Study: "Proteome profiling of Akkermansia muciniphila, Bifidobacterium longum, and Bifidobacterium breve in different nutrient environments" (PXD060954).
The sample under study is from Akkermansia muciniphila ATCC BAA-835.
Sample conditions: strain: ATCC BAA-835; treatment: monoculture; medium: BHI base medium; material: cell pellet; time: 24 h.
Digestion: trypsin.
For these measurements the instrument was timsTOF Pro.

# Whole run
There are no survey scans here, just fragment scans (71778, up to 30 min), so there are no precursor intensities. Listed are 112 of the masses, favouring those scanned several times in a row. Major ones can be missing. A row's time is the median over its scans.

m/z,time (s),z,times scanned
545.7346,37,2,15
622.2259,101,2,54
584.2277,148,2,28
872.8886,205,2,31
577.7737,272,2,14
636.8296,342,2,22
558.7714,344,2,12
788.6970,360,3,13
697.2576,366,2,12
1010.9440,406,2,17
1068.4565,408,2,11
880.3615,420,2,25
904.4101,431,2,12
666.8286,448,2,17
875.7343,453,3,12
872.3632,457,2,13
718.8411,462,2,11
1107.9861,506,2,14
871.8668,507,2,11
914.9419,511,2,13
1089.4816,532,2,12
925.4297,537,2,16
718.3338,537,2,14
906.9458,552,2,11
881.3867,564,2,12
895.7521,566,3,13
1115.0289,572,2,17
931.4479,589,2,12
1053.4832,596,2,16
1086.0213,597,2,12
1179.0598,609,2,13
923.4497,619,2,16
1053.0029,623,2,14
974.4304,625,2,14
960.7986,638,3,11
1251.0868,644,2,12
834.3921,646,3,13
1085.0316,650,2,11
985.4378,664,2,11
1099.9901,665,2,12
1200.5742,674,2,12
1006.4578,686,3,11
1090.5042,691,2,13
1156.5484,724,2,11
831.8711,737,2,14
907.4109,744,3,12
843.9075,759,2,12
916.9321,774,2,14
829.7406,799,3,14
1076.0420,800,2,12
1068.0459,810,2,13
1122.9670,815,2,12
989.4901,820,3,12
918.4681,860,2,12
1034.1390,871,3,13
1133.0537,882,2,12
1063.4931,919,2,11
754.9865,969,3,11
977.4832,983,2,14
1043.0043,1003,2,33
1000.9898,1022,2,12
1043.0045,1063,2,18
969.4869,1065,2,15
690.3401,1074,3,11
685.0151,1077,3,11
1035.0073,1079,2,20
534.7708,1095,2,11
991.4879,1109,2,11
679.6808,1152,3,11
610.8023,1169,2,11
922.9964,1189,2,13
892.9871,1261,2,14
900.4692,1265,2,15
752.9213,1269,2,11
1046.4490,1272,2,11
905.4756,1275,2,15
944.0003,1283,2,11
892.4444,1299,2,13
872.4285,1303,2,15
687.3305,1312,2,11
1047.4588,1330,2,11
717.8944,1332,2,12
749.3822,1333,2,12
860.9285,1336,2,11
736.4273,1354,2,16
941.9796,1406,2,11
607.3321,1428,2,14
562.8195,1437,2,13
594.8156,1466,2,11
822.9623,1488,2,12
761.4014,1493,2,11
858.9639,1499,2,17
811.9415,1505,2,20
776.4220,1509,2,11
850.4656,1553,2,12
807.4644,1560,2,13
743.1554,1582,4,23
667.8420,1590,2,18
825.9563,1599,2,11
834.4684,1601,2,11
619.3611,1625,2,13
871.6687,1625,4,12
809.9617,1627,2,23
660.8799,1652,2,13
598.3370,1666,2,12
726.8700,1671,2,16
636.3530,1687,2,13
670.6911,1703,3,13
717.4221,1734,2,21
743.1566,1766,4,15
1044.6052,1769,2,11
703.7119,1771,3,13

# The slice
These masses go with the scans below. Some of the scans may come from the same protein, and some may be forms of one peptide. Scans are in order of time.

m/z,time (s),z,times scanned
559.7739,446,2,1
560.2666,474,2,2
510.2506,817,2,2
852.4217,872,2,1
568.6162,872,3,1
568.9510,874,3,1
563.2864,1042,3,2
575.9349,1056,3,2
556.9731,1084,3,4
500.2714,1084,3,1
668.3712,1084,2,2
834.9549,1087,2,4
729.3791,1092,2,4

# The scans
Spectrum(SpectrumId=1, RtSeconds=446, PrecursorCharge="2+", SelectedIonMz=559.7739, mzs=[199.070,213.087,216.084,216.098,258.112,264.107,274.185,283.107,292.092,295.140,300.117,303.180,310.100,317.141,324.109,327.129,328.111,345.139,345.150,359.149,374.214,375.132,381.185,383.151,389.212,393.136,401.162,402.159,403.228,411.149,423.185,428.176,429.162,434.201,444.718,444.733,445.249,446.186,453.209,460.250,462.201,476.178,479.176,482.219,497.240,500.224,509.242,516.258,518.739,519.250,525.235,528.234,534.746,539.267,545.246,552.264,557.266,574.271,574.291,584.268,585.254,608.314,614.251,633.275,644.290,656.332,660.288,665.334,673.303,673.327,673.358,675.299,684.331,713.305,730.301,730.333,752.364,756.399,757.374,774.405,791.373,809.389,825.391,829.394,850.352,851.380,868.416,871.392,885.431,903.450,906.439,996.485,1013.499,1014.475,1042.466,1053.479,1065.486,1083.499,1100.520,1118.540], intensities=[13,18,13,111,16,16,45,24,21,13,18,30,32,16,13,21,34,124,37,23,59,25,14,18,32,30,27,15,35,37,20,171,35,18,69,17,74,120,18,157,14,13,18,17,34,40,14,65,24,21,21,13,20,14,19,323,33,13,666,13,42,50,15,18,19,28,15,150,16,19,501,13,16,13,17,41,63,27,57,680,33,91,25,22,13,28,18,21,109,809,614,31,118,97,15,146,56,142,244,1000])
Best hit: SQETVNGEVR (prob. 99%)
Fragment assignments:
274.19  y(2)+
403.23  y(3)+
460.25  y(4)+
574.29  y(5)+
673.36  y(6)+
774.41  y(7)+
903.45  y(8)+
516.26  y(9)++
216.10  b(2)+
345.14  b(3)+
446.19  b(4)+
557.27  y(5)-NH3+
656.33  y(6)-NH3+
756.40  y(7)-H2O+
757.37  y(7)-NH3+
885.43  y(8)-H2O+
1013.50  y(9)-H2O+
1014.48  y(9)-NH3+
199.07  b(2)-NH3+
327.13  b(3)-H2O+
328.11  b(3)-NH3+
428.18  b(4)-H2O+
429.16  b(4)-NH3+
528.23  b(5)-NH3+
317.14  a(3)+
1118.54  p+

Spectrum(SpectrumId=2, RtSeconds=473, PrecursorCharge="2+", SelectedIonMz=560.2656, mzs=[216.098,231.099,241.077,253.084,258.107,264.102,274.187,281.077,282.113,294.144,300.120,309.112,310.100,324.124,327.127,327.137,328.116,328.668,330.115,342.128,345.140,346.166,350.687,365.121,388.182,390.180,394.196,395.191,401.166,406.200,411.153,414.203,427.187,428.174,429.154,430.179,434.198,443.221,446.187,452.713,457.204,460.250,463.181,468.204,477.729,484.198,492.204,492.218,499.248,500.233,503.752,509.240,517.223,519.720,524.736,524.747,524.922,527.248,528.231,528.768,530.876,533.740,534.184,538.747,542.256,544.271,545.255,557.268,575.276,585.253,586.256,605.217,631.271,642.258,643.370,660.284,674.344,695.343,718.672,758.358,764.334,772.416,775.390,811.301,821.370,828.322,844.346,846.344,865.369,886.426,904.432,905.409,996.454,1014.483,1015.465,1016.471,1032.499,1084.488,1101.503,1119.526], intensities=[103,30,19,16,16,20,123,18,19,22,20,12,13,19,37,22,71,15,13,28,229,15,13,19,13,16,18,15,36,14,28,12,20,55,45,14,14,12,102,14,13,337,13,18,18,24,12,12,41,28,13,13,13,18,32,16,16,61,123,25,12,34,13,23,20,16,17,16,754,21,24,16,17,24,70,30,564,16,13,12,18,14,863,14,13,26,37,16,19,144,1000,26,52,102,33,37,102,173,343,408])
Against scan 1, the neutral mass is about 0.98 Da heavier. Shared peaks include scan 1's b(2)+, b(3)+, b(4)+, y(2)+ and y(4)+. Moved by the same mass: scan 1's y(5)+ to 575.28, y(6)+ to 674.34, y(7)+ to 775.39, y(8)+ to 904.43.
Best hit: SQETVN[Deamidated]GEVR (prob. 99%)
Fragment assignments:
274.19  y(2)+
460.25  y(4)+
575.28  y(5)+
674.34  y(6)+
775.39  y(7)+
904.43  y(8)+
1032.50  y(9)+
216.10  b(2)+
345.14  b(3)+
446.19  b(4)+
545.26  b(5)+
660.28  b(6)+
846.34  b(8)+
443.22  y(4)-NH3+
557.27  y(5)-H2O+
328.67  y(6)-H2O++
758.36  y(7)-NH3+
886.43  y(8)-H2O+
1014.48  y(9)-H2O+
1015.47  y(9)-NH3+
327.13  b(3)-H2O+
328.12  b(3)-NH3+
428.17  b(4)-H2O+
429.15  b(4)-NH3+
527.25  b(5)-H2O+
528.23  b(5)-NH3+
1119.53  p+
258.11  internal QE
401.17  internal VN[Deamidated]GE
1016.47  y(9)-NH3+ isotope

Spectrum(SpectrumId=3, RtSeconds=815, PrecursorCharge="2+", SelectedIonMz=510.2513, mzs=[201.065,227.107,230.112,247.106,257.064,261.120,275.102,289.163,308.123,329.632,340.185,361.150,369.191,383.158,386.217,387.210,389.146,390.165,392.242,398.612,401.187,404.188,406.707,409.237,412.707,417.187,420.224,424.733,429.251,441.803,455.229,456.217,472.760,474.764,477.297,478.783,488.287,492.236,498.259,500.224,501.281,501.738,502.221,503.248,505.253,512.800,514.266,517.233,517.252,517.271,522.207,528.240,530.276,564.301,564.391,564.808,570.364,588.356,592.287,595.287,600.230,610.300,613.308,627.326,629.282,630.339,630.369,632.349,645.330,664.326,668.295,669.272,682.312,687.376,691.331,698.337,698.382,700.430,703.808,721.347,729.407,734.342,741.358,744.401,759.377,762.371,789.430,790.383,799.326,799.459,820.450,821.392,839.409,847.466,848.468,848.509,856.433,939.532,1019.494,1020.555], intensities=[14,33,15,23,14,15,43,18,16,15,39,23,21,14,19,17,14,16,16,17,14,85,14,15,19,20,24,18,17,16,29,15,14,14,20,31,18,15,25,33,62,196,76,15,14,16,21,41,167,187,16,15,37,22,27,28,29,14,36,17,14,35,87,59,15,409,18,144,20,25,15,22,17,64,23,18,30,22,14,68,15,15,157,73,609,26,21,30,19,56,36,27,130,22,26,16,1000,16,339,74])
Best hit: M[Oxidation]QGALVDGGR (prob. 25%)
Fragment assignments:
289.16  y(3)+
404.19  y(4)+
503.25  y(5)+
687.38  y(7)+
744.40  y(8)+
517.25  b(5)+
500.22  b(5)-NH3+
501.74  p-NH3++
1019.49  p+

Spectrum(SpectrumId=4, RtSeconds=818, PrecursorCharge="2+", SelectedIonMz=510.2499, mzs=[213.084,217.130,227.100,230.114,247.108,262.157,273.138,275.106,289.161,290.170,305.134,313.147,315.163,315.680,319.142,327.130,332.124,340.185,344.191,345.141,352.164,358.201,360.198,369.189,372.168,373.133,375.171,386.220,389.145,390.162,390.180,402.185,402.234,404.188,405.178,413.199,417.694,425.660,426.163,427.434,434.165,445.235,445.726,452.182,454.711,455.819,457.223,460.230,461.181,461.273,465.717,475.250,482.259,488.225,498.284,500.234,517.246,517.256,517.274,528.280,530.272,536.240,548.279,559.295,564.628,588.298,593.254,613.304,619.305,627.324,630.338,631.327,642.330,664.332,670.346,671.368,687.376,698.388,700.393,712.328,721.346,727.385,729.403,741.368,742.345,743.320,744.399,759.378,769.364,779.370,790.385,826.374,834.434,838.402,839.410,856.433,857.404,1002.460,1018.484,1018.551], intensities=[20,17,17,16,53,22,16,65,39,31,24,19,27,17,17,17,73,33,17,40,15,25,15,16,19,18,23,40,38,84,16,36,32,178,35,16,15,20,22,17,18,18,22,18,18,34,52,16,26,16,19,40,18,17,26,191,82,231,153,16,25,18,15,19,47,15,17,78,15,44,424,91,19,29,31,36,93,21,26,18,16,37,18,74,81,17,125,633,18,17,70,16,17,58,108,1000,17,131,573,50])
Best hit: M[Oxidation]QGALVDGGR (prob. 30%)
Fragment assignments:
289.16  y(3)+
404.19  y(4)+
687.38  y(7)+
344.19  y(7)++
744.40  y(8)+
517.25  b(5)+
670.35  y(7)-NH3+

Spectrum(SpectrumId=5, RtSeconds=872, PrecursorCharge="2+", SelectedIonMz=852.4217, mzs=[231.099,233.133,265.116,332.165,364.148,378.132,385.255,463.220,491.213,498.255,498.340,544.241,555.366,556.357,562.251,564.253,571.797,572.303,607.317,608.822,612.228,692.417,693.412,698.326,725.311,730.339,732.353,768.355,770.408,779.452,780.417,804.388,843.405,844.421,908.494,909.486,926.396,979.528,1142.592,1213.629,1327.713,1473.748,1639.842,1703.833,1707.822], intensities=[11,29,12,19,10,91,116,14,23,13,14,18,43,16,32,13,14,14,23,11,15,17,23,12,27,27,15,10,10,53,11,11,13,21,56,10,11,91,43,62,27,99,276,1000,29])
Best hit: TEM[Oxidation]IAYAESHGIPIR (prob. 99%)
Fragment assignments:
385.26  y(3)+
498.34  y(4)+
555.37  y(5)+
692.42  y(6)+
779.45  y(7)+
908.49  y(8)+
979.53  y(9)+
1142.59  y(10)+
571.80  y(10)++
1213.63  y(11)+
607.32  y(11)++
1473.75  y(13)+
231.10  b(2)+
378.13  b(3)+
491.21  b(4)+
562.25  b(5)+
725.31  b(6)+
498.26  b(5)-CH4SO+
544.24  b(5)-H2O+
732.35  b(7)-CH4SO+
463.22  a(4)+
843.41  p-H2O++
1703.83  p+
332.17  internal M[Oxidation]IA
364.15  internal YAE
572.30  y(10)++ isotope

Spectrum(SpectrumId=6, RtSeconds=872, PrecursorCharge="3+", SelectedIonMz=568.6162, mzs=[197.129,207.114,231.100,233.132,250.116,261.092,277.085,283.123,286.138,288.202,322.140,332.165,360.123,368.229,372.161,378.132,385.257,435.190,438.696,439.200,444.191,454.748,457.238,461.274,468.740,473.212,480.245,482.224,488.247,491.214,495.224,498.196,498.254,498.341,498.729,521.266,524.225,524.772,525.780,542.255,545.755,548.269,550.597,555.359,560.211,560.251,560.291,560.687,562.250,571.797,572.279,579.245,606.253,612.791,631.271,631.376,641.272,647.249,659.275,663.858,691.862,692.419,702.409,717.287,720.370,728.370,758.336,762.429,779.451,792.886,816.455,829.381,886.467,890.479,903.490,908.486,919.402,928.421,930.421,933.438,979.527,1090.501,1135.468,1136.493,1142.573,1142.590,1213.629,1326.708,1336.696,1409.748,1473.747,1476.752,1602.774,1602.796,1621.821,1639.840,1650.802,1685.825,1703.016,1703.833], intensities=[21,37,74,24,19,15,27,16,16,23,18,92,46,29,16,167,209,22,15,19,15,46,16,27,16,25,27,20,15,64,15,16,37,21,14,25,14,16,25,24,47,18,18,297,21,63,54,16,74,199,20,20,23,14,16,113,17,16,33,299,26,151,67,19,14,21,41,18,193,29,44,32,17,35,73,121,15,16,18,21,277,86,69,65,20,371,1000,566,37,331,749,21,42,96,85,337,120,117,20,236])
The same neutral mass as scan 5, at another charge and at about the same time. Shared peaks include that scan's y(6)+, y(7)+, y(8)+, y(9)+, y(10)+, y(10)++, y(11)+ and y(13)+.
Best hit: TEM[Oxidation]IAYAESHGIPIR (prob. 99%)
Fragment assignments:
288.20  y(2)+
385.26  y(3)+
498.34  y(4)+
555.36  y(5)+
692.42  y(6)+
779.45  y(7)+
908.49  y(8)+
454.75  y(8)++
979.53  y(9)+
1142.59  y(10)+
571.80  y(10)++
1213.63  y(11)+
1326.71  y(12)+
663.86  y(12)++
1473.75  y(13)+
1602.80  y(14)+
231.10  b(2)+
378.13  b(3)+
491.21  b(4)+
562.25  b(5)+
368.23  y(3)-NH3+
762.43  y(7)-NH3+
890.48  y(8)-H2O+
1409.75  y(13)-CH4SO+
728.37  y(13)-H2O++
792.89  y(14)-H2O++
360.12  b(3)-H2O+
498.25  b(5)-CH4SO+
1703.83  p+
277.09  internal EM[Oxidation]
332.17  internal M[Oxidation]IA
495.22  internal M[Oxidation]IAY
Likely co-fragmented peptide: SFSNAGLSIGGK, 2+, precursor 569.30. Ions: b(3)+ 322.14, y(7)+ 631.38, y(8)+ 702.41, y(9)+ 816.46, y(10)+ 903.49

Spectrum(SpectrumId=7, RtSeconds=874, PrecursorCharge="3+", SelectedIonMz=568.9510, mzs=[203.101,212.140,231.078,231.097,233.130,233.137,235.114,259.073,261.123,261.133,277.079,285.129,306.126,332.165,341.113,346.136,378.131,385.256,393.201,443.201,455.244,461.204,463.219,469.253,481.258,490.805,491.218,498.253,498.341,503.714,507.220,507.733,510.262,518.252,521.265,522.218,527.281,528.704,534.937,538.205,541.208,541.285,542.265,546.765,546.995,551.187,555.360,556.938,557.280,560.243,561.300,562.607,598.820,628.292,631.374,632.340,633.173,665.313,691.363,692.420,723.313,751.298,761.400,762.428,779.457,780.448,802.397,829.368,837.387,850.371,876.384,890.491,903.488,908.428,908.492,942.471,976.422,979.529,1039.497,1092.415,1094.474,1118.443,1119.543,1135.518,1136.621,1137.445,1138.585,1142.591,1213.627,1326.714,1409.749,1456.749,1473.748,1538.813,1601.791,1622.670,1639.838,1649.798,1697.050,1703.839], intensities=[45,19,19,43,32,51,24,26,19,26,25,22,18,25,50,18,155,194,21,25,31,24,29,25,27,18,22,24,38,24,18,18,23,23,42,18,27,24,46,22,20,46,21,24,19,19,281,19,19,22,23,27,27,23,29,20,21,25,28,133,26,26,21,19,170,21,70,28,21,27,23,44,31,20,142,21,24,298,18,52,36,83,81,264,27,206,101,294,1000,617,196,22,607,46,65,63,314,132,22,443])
Best hit: TEM[Oxidation]IAYAESHGIPIR as its M+1 isotope (prob. 99%)
Fragment assignments:
385.26  y(3)+
498.34  y(4)+
555.36  y(5)+
692.42  y(6)+
779.46  y(7)+
908.49  y(8)+
979.53  y(9)+
1142.59  y(10)+
1213.63  y(11)+
1326.71  y(12)+
1473.75  y(13)+
534.94  y(14)+++
231.10  b(2)+
378.13  b(3)+
491.22  b(4)+
762.43  y(7)-NH3+
890.49  y(8)-H2O+
481.26  y(9)-H2O++
1409.75  y(13)-CH4SO+
498.25  b(5)-CH4SO+
203.10  a(2)+
463.22  a(4)+
562.61  p-H2O+++
1703.84  p+
332.17  internal M[Oxidation]IA
461.20  internal EM[Oxidation]IA

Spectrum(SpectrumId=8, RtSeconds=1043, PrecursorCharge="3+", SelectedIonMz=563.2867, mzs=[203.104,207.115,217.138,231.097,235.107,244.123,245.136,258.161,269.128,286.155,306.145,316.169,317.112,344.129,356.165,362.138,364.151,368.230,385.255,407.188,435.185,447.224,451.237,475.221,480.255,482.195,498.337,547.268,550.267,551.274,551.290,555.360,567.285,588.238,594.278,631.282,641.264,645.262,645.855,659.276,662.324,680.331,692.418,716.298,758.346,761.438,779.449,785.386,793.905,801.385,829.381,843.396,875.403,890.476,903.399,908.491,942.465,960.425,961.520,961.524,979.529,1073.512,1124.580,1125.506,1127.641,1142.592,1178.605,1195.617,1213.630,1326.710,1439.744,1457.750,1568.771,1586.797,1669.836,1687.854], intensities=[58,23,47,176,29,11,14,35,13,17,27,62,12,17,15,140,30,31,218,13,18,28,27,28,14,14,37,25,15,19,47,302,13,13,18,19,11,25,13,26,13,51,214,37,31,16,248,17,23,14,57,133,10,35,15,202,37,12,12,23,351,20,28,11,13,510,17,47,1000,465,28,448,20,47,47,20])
Compared with scan 6, this peptide measures about 15.99 Da lighter. Recurring here: scan 6's y(5)+, y(6)+, y(7)+, y(8)+, y(9)+, y(10)+, y(11)+ and y(12)+. Moved by the same mass: that scan's b(3)+ to 362.14, b(4)+ to 475.22, y(13)+ to 1457.75, y(14)+ to 1586.80.
Best hit: TEMIAYAESHGIPIR (prob. 99%)
Fragment assignments:
385.26  y(3)+
498.34  y(4)+
555.36  y(5)+
692.42  y(6)+
779.45  y(7)+
908.49  y(8)+
979.53  y(9)+
1142.59  y(10)+
1213.63  y(11)+
1326.71  y(12)+
1457.75  y(13)+
1586.80  y(14)+
793.91  y(14)++
231.10  b(2)+
362.14  b(3)+
475.22  b(4)+
368.23  y(3)-NH3+
761.44  y(7)-H2O+
890.48  y(8)-H2O+
961.52  y(9)-H2O+
1124.58  y(10)-H2O+
1195.62  y(11)-H2O+
1439.74  y(13)-H2O+
1568.77  y(14)-H2O+
785.39  y(14)-NH3++
344.13  b(3)-H2O+
203.10  a(2)+
447.22  a(4)+
235.11  internal AY
306.15  internal AYA
316.17  internal MIA
364.15  internal YAE
435.19  internal AYAE

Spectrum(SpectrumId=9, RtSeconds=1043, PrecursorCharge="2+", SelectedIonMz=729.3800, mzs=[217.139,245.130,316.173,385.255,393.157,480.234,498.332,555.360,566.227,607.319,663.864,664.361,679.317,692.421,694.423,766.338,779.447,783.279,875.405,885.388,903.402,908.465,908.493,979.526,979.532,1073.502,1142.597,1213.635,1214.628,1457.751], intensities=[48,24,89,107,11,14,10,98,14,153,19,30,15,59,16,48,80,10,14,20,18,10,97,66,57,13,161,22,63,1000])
Compared with scan 8, this peptide measures about 230.09 Da lighter. Recurring here: scan 8's y(4)+, y(5)+, y(6)+, y(7)+, y(8)+, y(9)+, y(10)+ and y(11)+. Shifted by that mass: scan 8's b(4)+ to 245.13 (b(2)+ here).
Best hit: MIAYAESHGIPIR (prob. 99%)
Fragment assignments:
385.26  y(3)+
498.33  y(4)+
555.36  y(5)+
692.42  y(6)+
779.45  y(7)+
908.49  y(8)+
979.53  y(9)+
1142.60  y(10)+
1213.64  y(11)+
607.32  y(11)++
663.86  y(12)++
245.13  b(2)+
316.17  b(3)+
679.32  b(6)+
766.34  b(7)+
903.40  b(8)+
1073.50  b(10)+
885.39  b(8)-H2O+
217.14  a(2)+
875.41  a(8)+
1457.75  p+
664.36  y(12)++ isotope

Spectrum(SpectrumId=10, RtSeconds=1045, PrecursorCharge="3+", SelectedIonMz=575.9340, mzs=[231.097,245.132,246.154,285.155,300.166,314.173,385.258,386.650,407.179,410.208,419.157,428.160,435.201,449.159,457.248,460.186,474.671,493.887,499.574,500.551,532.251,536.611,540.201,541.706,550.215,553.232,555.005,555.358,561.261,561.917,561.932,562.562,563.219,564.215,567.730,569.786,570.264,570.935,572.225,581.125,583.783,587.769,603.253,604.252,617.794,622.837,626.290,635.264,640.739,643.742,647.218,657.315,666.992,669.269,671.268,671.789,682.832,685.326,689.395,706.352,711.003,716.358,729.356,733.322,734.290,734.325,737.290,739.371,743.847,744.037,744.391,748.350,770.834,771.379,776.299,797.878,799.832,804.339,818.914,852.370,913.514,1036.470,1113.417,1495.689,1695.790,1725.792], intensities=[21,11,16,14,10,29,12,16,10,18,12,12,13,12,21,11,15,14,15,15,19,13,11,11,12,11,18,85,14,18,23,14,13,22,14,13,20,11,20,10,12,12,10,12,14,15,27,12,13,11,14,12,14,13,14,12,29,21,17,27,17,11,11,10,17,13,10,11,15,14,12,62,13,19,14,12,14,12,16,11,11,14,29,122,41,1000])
Best hit: TEMIAYAESHGIPIR and a calcium ion in place of two protons (+37.947 Da), position not fixed by the fragments (prob. 30%)
Fragment assignments:
385.26  y(3)+
555.36  y(5)+
626.29  y(11)++
682.83  y(12)++
1495.69  y(13)+
748.35  y(13)++
231.10  b(2)+
671.27  b(12)++
570.26  p-NH3+++
1725.79  p+

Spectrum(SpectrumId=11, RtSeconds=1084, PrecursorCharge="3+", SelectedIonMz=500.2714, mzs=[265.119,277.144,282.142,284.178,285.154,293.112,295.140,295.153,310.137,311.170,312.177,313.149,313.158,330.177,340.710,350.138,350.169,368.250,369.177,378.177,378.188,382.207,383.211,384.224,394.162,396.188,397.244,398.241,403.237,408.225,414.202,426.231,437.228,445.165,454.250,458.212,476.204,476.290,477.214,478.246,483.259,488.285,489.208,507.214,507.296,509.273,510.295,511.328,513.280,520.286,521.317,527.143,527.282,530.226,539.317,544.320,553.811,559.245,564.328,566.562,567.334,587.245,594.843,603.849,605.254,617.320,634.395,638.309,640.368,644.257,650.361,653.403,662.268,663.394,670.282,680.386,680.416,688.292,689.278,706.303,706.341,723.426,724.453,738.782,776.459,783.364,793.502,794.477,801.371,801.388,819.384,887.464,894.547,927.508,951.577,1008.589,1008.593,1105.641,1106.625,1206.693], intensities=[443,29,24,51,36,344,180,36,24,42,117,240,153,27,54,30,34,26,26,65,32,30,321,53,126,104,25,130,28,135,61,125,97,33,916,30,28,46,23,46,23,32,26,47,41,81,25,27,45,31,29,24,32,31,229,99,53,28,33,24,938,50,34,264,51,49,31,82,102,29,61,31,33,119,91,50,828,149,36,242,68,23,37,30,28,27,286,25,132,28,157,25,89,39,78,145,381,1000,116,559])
Best hit: YETPGGTILLAAHR (prob. 99%)
Fragment assignments:
312.18  y(2)+
383.21  y(3)+
454.25  y(4)+
567.33  y(5)+
680.42  y(6)+
340.71  y(6)++
793.50  y(7)+
894.55  y(8)+
951.58  y(9)+
476.29  y(9)++
1008.59  y(10)+
1105.64  y(11)+
1206.69  y(12)+
603.85  y(12)++
293.11  b(2)+
394.16  b(3)+
605.25  b(6)+
706.30  b(7)+
819.38  b(8)+
295.15  y(2)-NH3+
437.23  y(4)-NH3+
663.39  y(6)-NH3+
544.32  y(11)-H2O++
594.84  y(12)-H2O++
530.23  b(5)-H2O+
587.25  b(6)-H2O+
688.29  b(7)-H2O+
801.37  b(8)-H2O+
265.12  a(2)+
313.15  internal TPGG
426.23  internal PGGTI
539.32  internal PGGTIL

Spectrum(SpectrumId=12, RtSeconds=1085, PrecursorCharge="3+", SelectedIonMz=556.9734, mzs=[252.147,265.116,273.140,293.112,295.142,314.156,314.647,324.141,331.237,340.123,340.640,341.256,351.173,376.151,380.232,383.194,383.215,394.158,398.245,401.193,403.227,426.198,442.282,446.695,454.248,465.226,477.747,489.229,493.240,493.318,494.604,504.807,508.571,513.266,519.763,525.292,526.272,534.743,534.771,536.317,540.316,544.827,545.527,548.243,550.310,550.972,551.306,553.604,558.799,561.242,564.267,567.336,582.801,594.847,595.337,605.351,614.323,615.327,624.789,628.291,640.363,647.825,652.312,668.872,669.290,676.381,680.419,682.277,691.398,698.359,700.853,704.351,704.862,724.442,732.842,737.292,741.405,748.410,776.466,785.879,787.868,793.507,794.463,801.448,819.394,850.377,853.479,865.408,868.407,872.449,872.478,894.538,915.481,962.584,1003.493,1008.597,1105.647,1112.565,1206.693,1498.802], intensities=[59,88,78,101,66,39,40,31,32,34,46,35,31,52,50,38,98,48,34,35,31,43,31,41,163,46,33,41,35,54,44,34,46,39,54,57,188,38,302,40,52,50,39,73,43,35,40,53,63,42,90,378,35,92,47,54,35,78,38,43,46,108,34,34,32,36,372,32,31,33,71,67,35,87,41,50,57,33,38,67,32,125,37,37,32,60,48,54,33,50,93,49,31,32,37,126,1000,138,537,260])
Compared with scan 11, this peptide measures about 170.11 Da heavier. The peaks in common include scan 11's y(3)+, y(4)+, y(5)+, y(6)+, y(7)+, y(10)+, y(11)+ and y(12)+. Moved by the same mass: that scan's b(3)+ to 564.27 (b(5)+ here).
Best hit: GIYETPGGTILLAAHR (prob. 99%)
Fragment assignments:
383.22  y(3)+
454.25  y(4)+
567.34  y(5)+
680.42  y(6)+
793.51  y(7)+
1008.60  y(10)+
504.81  y(10)++
1105.65  y(11)+
1206.69  y(12)+
1498.80  y(14)+
564.27  b(5)+
550.31  y(5)-NH3+
594.85  y(12)-H2O++
595.34  y(12)-NH3++
550.97  p-H2O+++
265.12  internal YE-CO
293.11  internal YE
376.15  internal YET-H2O
394.16  internal YET
551.31  p-H2O+++ isotope

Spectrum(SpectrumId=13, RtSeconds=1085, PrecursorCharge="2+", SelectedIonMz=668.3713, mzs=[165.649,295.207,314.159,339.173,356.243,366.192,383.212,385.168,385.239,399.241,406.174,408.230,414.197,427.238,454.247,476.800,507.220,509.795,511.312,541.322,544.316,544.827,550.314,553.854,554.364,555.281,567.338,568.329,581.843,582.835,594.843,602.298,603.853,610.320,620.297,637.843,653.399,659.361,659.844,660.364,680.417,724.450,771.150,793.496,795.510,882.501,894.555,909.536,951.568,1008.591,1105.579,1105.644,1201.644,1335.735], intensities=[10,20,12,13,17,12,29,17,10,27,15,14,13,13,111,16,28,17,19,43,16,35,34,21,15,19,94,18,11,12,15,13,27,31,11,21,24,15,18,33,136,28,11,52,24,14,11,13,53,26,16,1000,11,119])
Relative to scan 11, this peptide measures about 163.06 Da lighter. Shared peaks include that scan's y(5)+, y(6)+, y(7)+, y(8)+, y(9)+, y(10)+, y(11)+ and y(12)++.
Best hit: ETPGGTILLAAHR (prob. 99%)
Fragment assignments:
383.21  y(3)+
454.25  y(4)+
567.34  y(5)+
680.42  y(6)+
793.50  y(7)+
894.56  y(8)+
951.57  y(9)+
1008.59  y(10)+
1105.64  y(11)+
603.85  y(12)++
385.17  b(4)+
882.50  b(9)+
366.19  y(3)-NH3+
550.31  y(5)-NH3+
544.32  y(11)-H2O++
594.84  y(12)-H2O++
659.36  p-H2O++
1335.74  p+

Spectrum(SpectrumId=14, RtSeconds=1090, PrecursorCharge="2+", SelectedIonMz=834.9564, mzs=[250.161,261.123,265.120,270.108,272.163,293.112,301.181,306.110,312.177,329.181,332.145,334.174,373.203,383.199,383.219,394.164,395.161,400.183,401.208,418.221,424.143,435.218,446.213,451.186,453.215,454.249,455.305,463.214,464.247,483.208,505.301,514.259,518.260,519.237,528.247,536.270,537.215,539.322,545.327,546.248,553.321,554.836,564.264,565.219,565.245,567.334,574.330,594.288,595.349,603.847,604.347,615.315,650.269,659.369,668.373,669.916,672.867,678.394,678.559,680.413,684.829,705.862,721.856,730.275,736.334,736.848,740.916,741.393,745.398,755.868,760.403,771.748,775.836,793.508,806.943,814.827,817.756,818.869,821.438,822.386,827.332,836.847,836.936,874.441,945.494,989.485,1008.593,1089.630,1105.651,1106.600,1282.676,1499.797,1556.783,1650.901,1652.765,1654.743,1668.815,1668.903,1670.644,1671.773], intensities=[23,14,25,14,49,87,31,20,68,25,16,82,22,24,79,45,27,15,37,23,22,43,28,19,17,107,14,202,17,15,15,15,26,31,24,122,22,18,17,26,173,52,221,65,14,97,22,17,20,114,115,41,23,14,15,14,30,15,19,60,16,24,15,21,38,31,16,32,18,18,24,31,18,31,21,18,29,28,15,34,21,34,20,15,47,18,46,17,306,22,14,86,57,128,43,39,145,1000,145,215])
Same neutral mass as scan 12, at another charge and at about the same time. Shared peaks include that scan's b(5)+, y(3)+, y(4)+, y(5)+, y(6)+, y(7)+, y(10)+ and y(11)+.
Best hit: GIYETPGGTILLAAHR (prob. 99%)
Fragment assignments:
312.18  y(2)+
383.22  y(3)+
454.25  y(4)+
567.33  y(5)+
680.41  y(6)+
793.51  y(7)+
1008.59  y(10)+
1105.65  y(11)+
553.32  y(11)++
603.85  y(12)++
668.37  y(13)++
334.17  b(3)+
463.21  b(4)+
564.26  b(5)+
989.49  b(10)+
595.35  y(12)-NH3++
659.37  y(13)-H2O++
741.39  y(14)-NH3++
546.25  b(5)-H2O+
536.27  a(5)+
1668.90  p+
329.18  internal GGTI
604.35  y(12)++ isotope

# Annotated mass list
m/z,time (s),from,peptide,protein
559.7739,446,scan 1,SQETVNGEVR,argG
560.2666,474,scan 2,SQETVN[Deamidated]GEVR,argG
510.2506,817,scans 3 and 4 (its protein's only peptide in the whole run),M[Oxidation]QGALVDGGR (only a guess),"ffh, if the peptide is right (rests on one peptide)"
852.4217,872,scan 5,TEM[Oxidation]IAYAESHGIPIR,argG
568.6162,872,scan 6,TEM[Oxidation]IAYAESHGIPIR,argG
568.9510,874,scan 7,TEM[Oxidation]IAYAESHGIPIR as its M+1 isotope,argG
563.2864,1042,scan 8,TEMIAYAESHGIPIR,argG
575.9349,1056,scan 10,TEMIAYAESHGIPIR + a calcium ion in place of two protons (+37.947 Da) (site open) (only a guess),"argG, if the peptide is right"
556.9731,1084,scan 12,GIYETPGGTILLAAHR,argG
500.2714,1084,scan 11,YETPGGTILLAAHR,argG
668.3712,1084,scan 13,ETPGGTILLAAHR,argG
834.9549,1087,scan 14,GIYETPGGTILLAAHR,argG
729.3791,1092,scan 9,MIAYAESHGIPIR,argG

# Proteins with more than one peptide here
- Scans 1, 2, 5, 6, 7, 8, 9, 11, 12, 13 and 14: 6 peptides of Argininosuccinate synthase (argG, B2UP27). These scans cover residues 155-169, 297-312 and 358-367 of its 430 residues. Scan 10 may belong here too.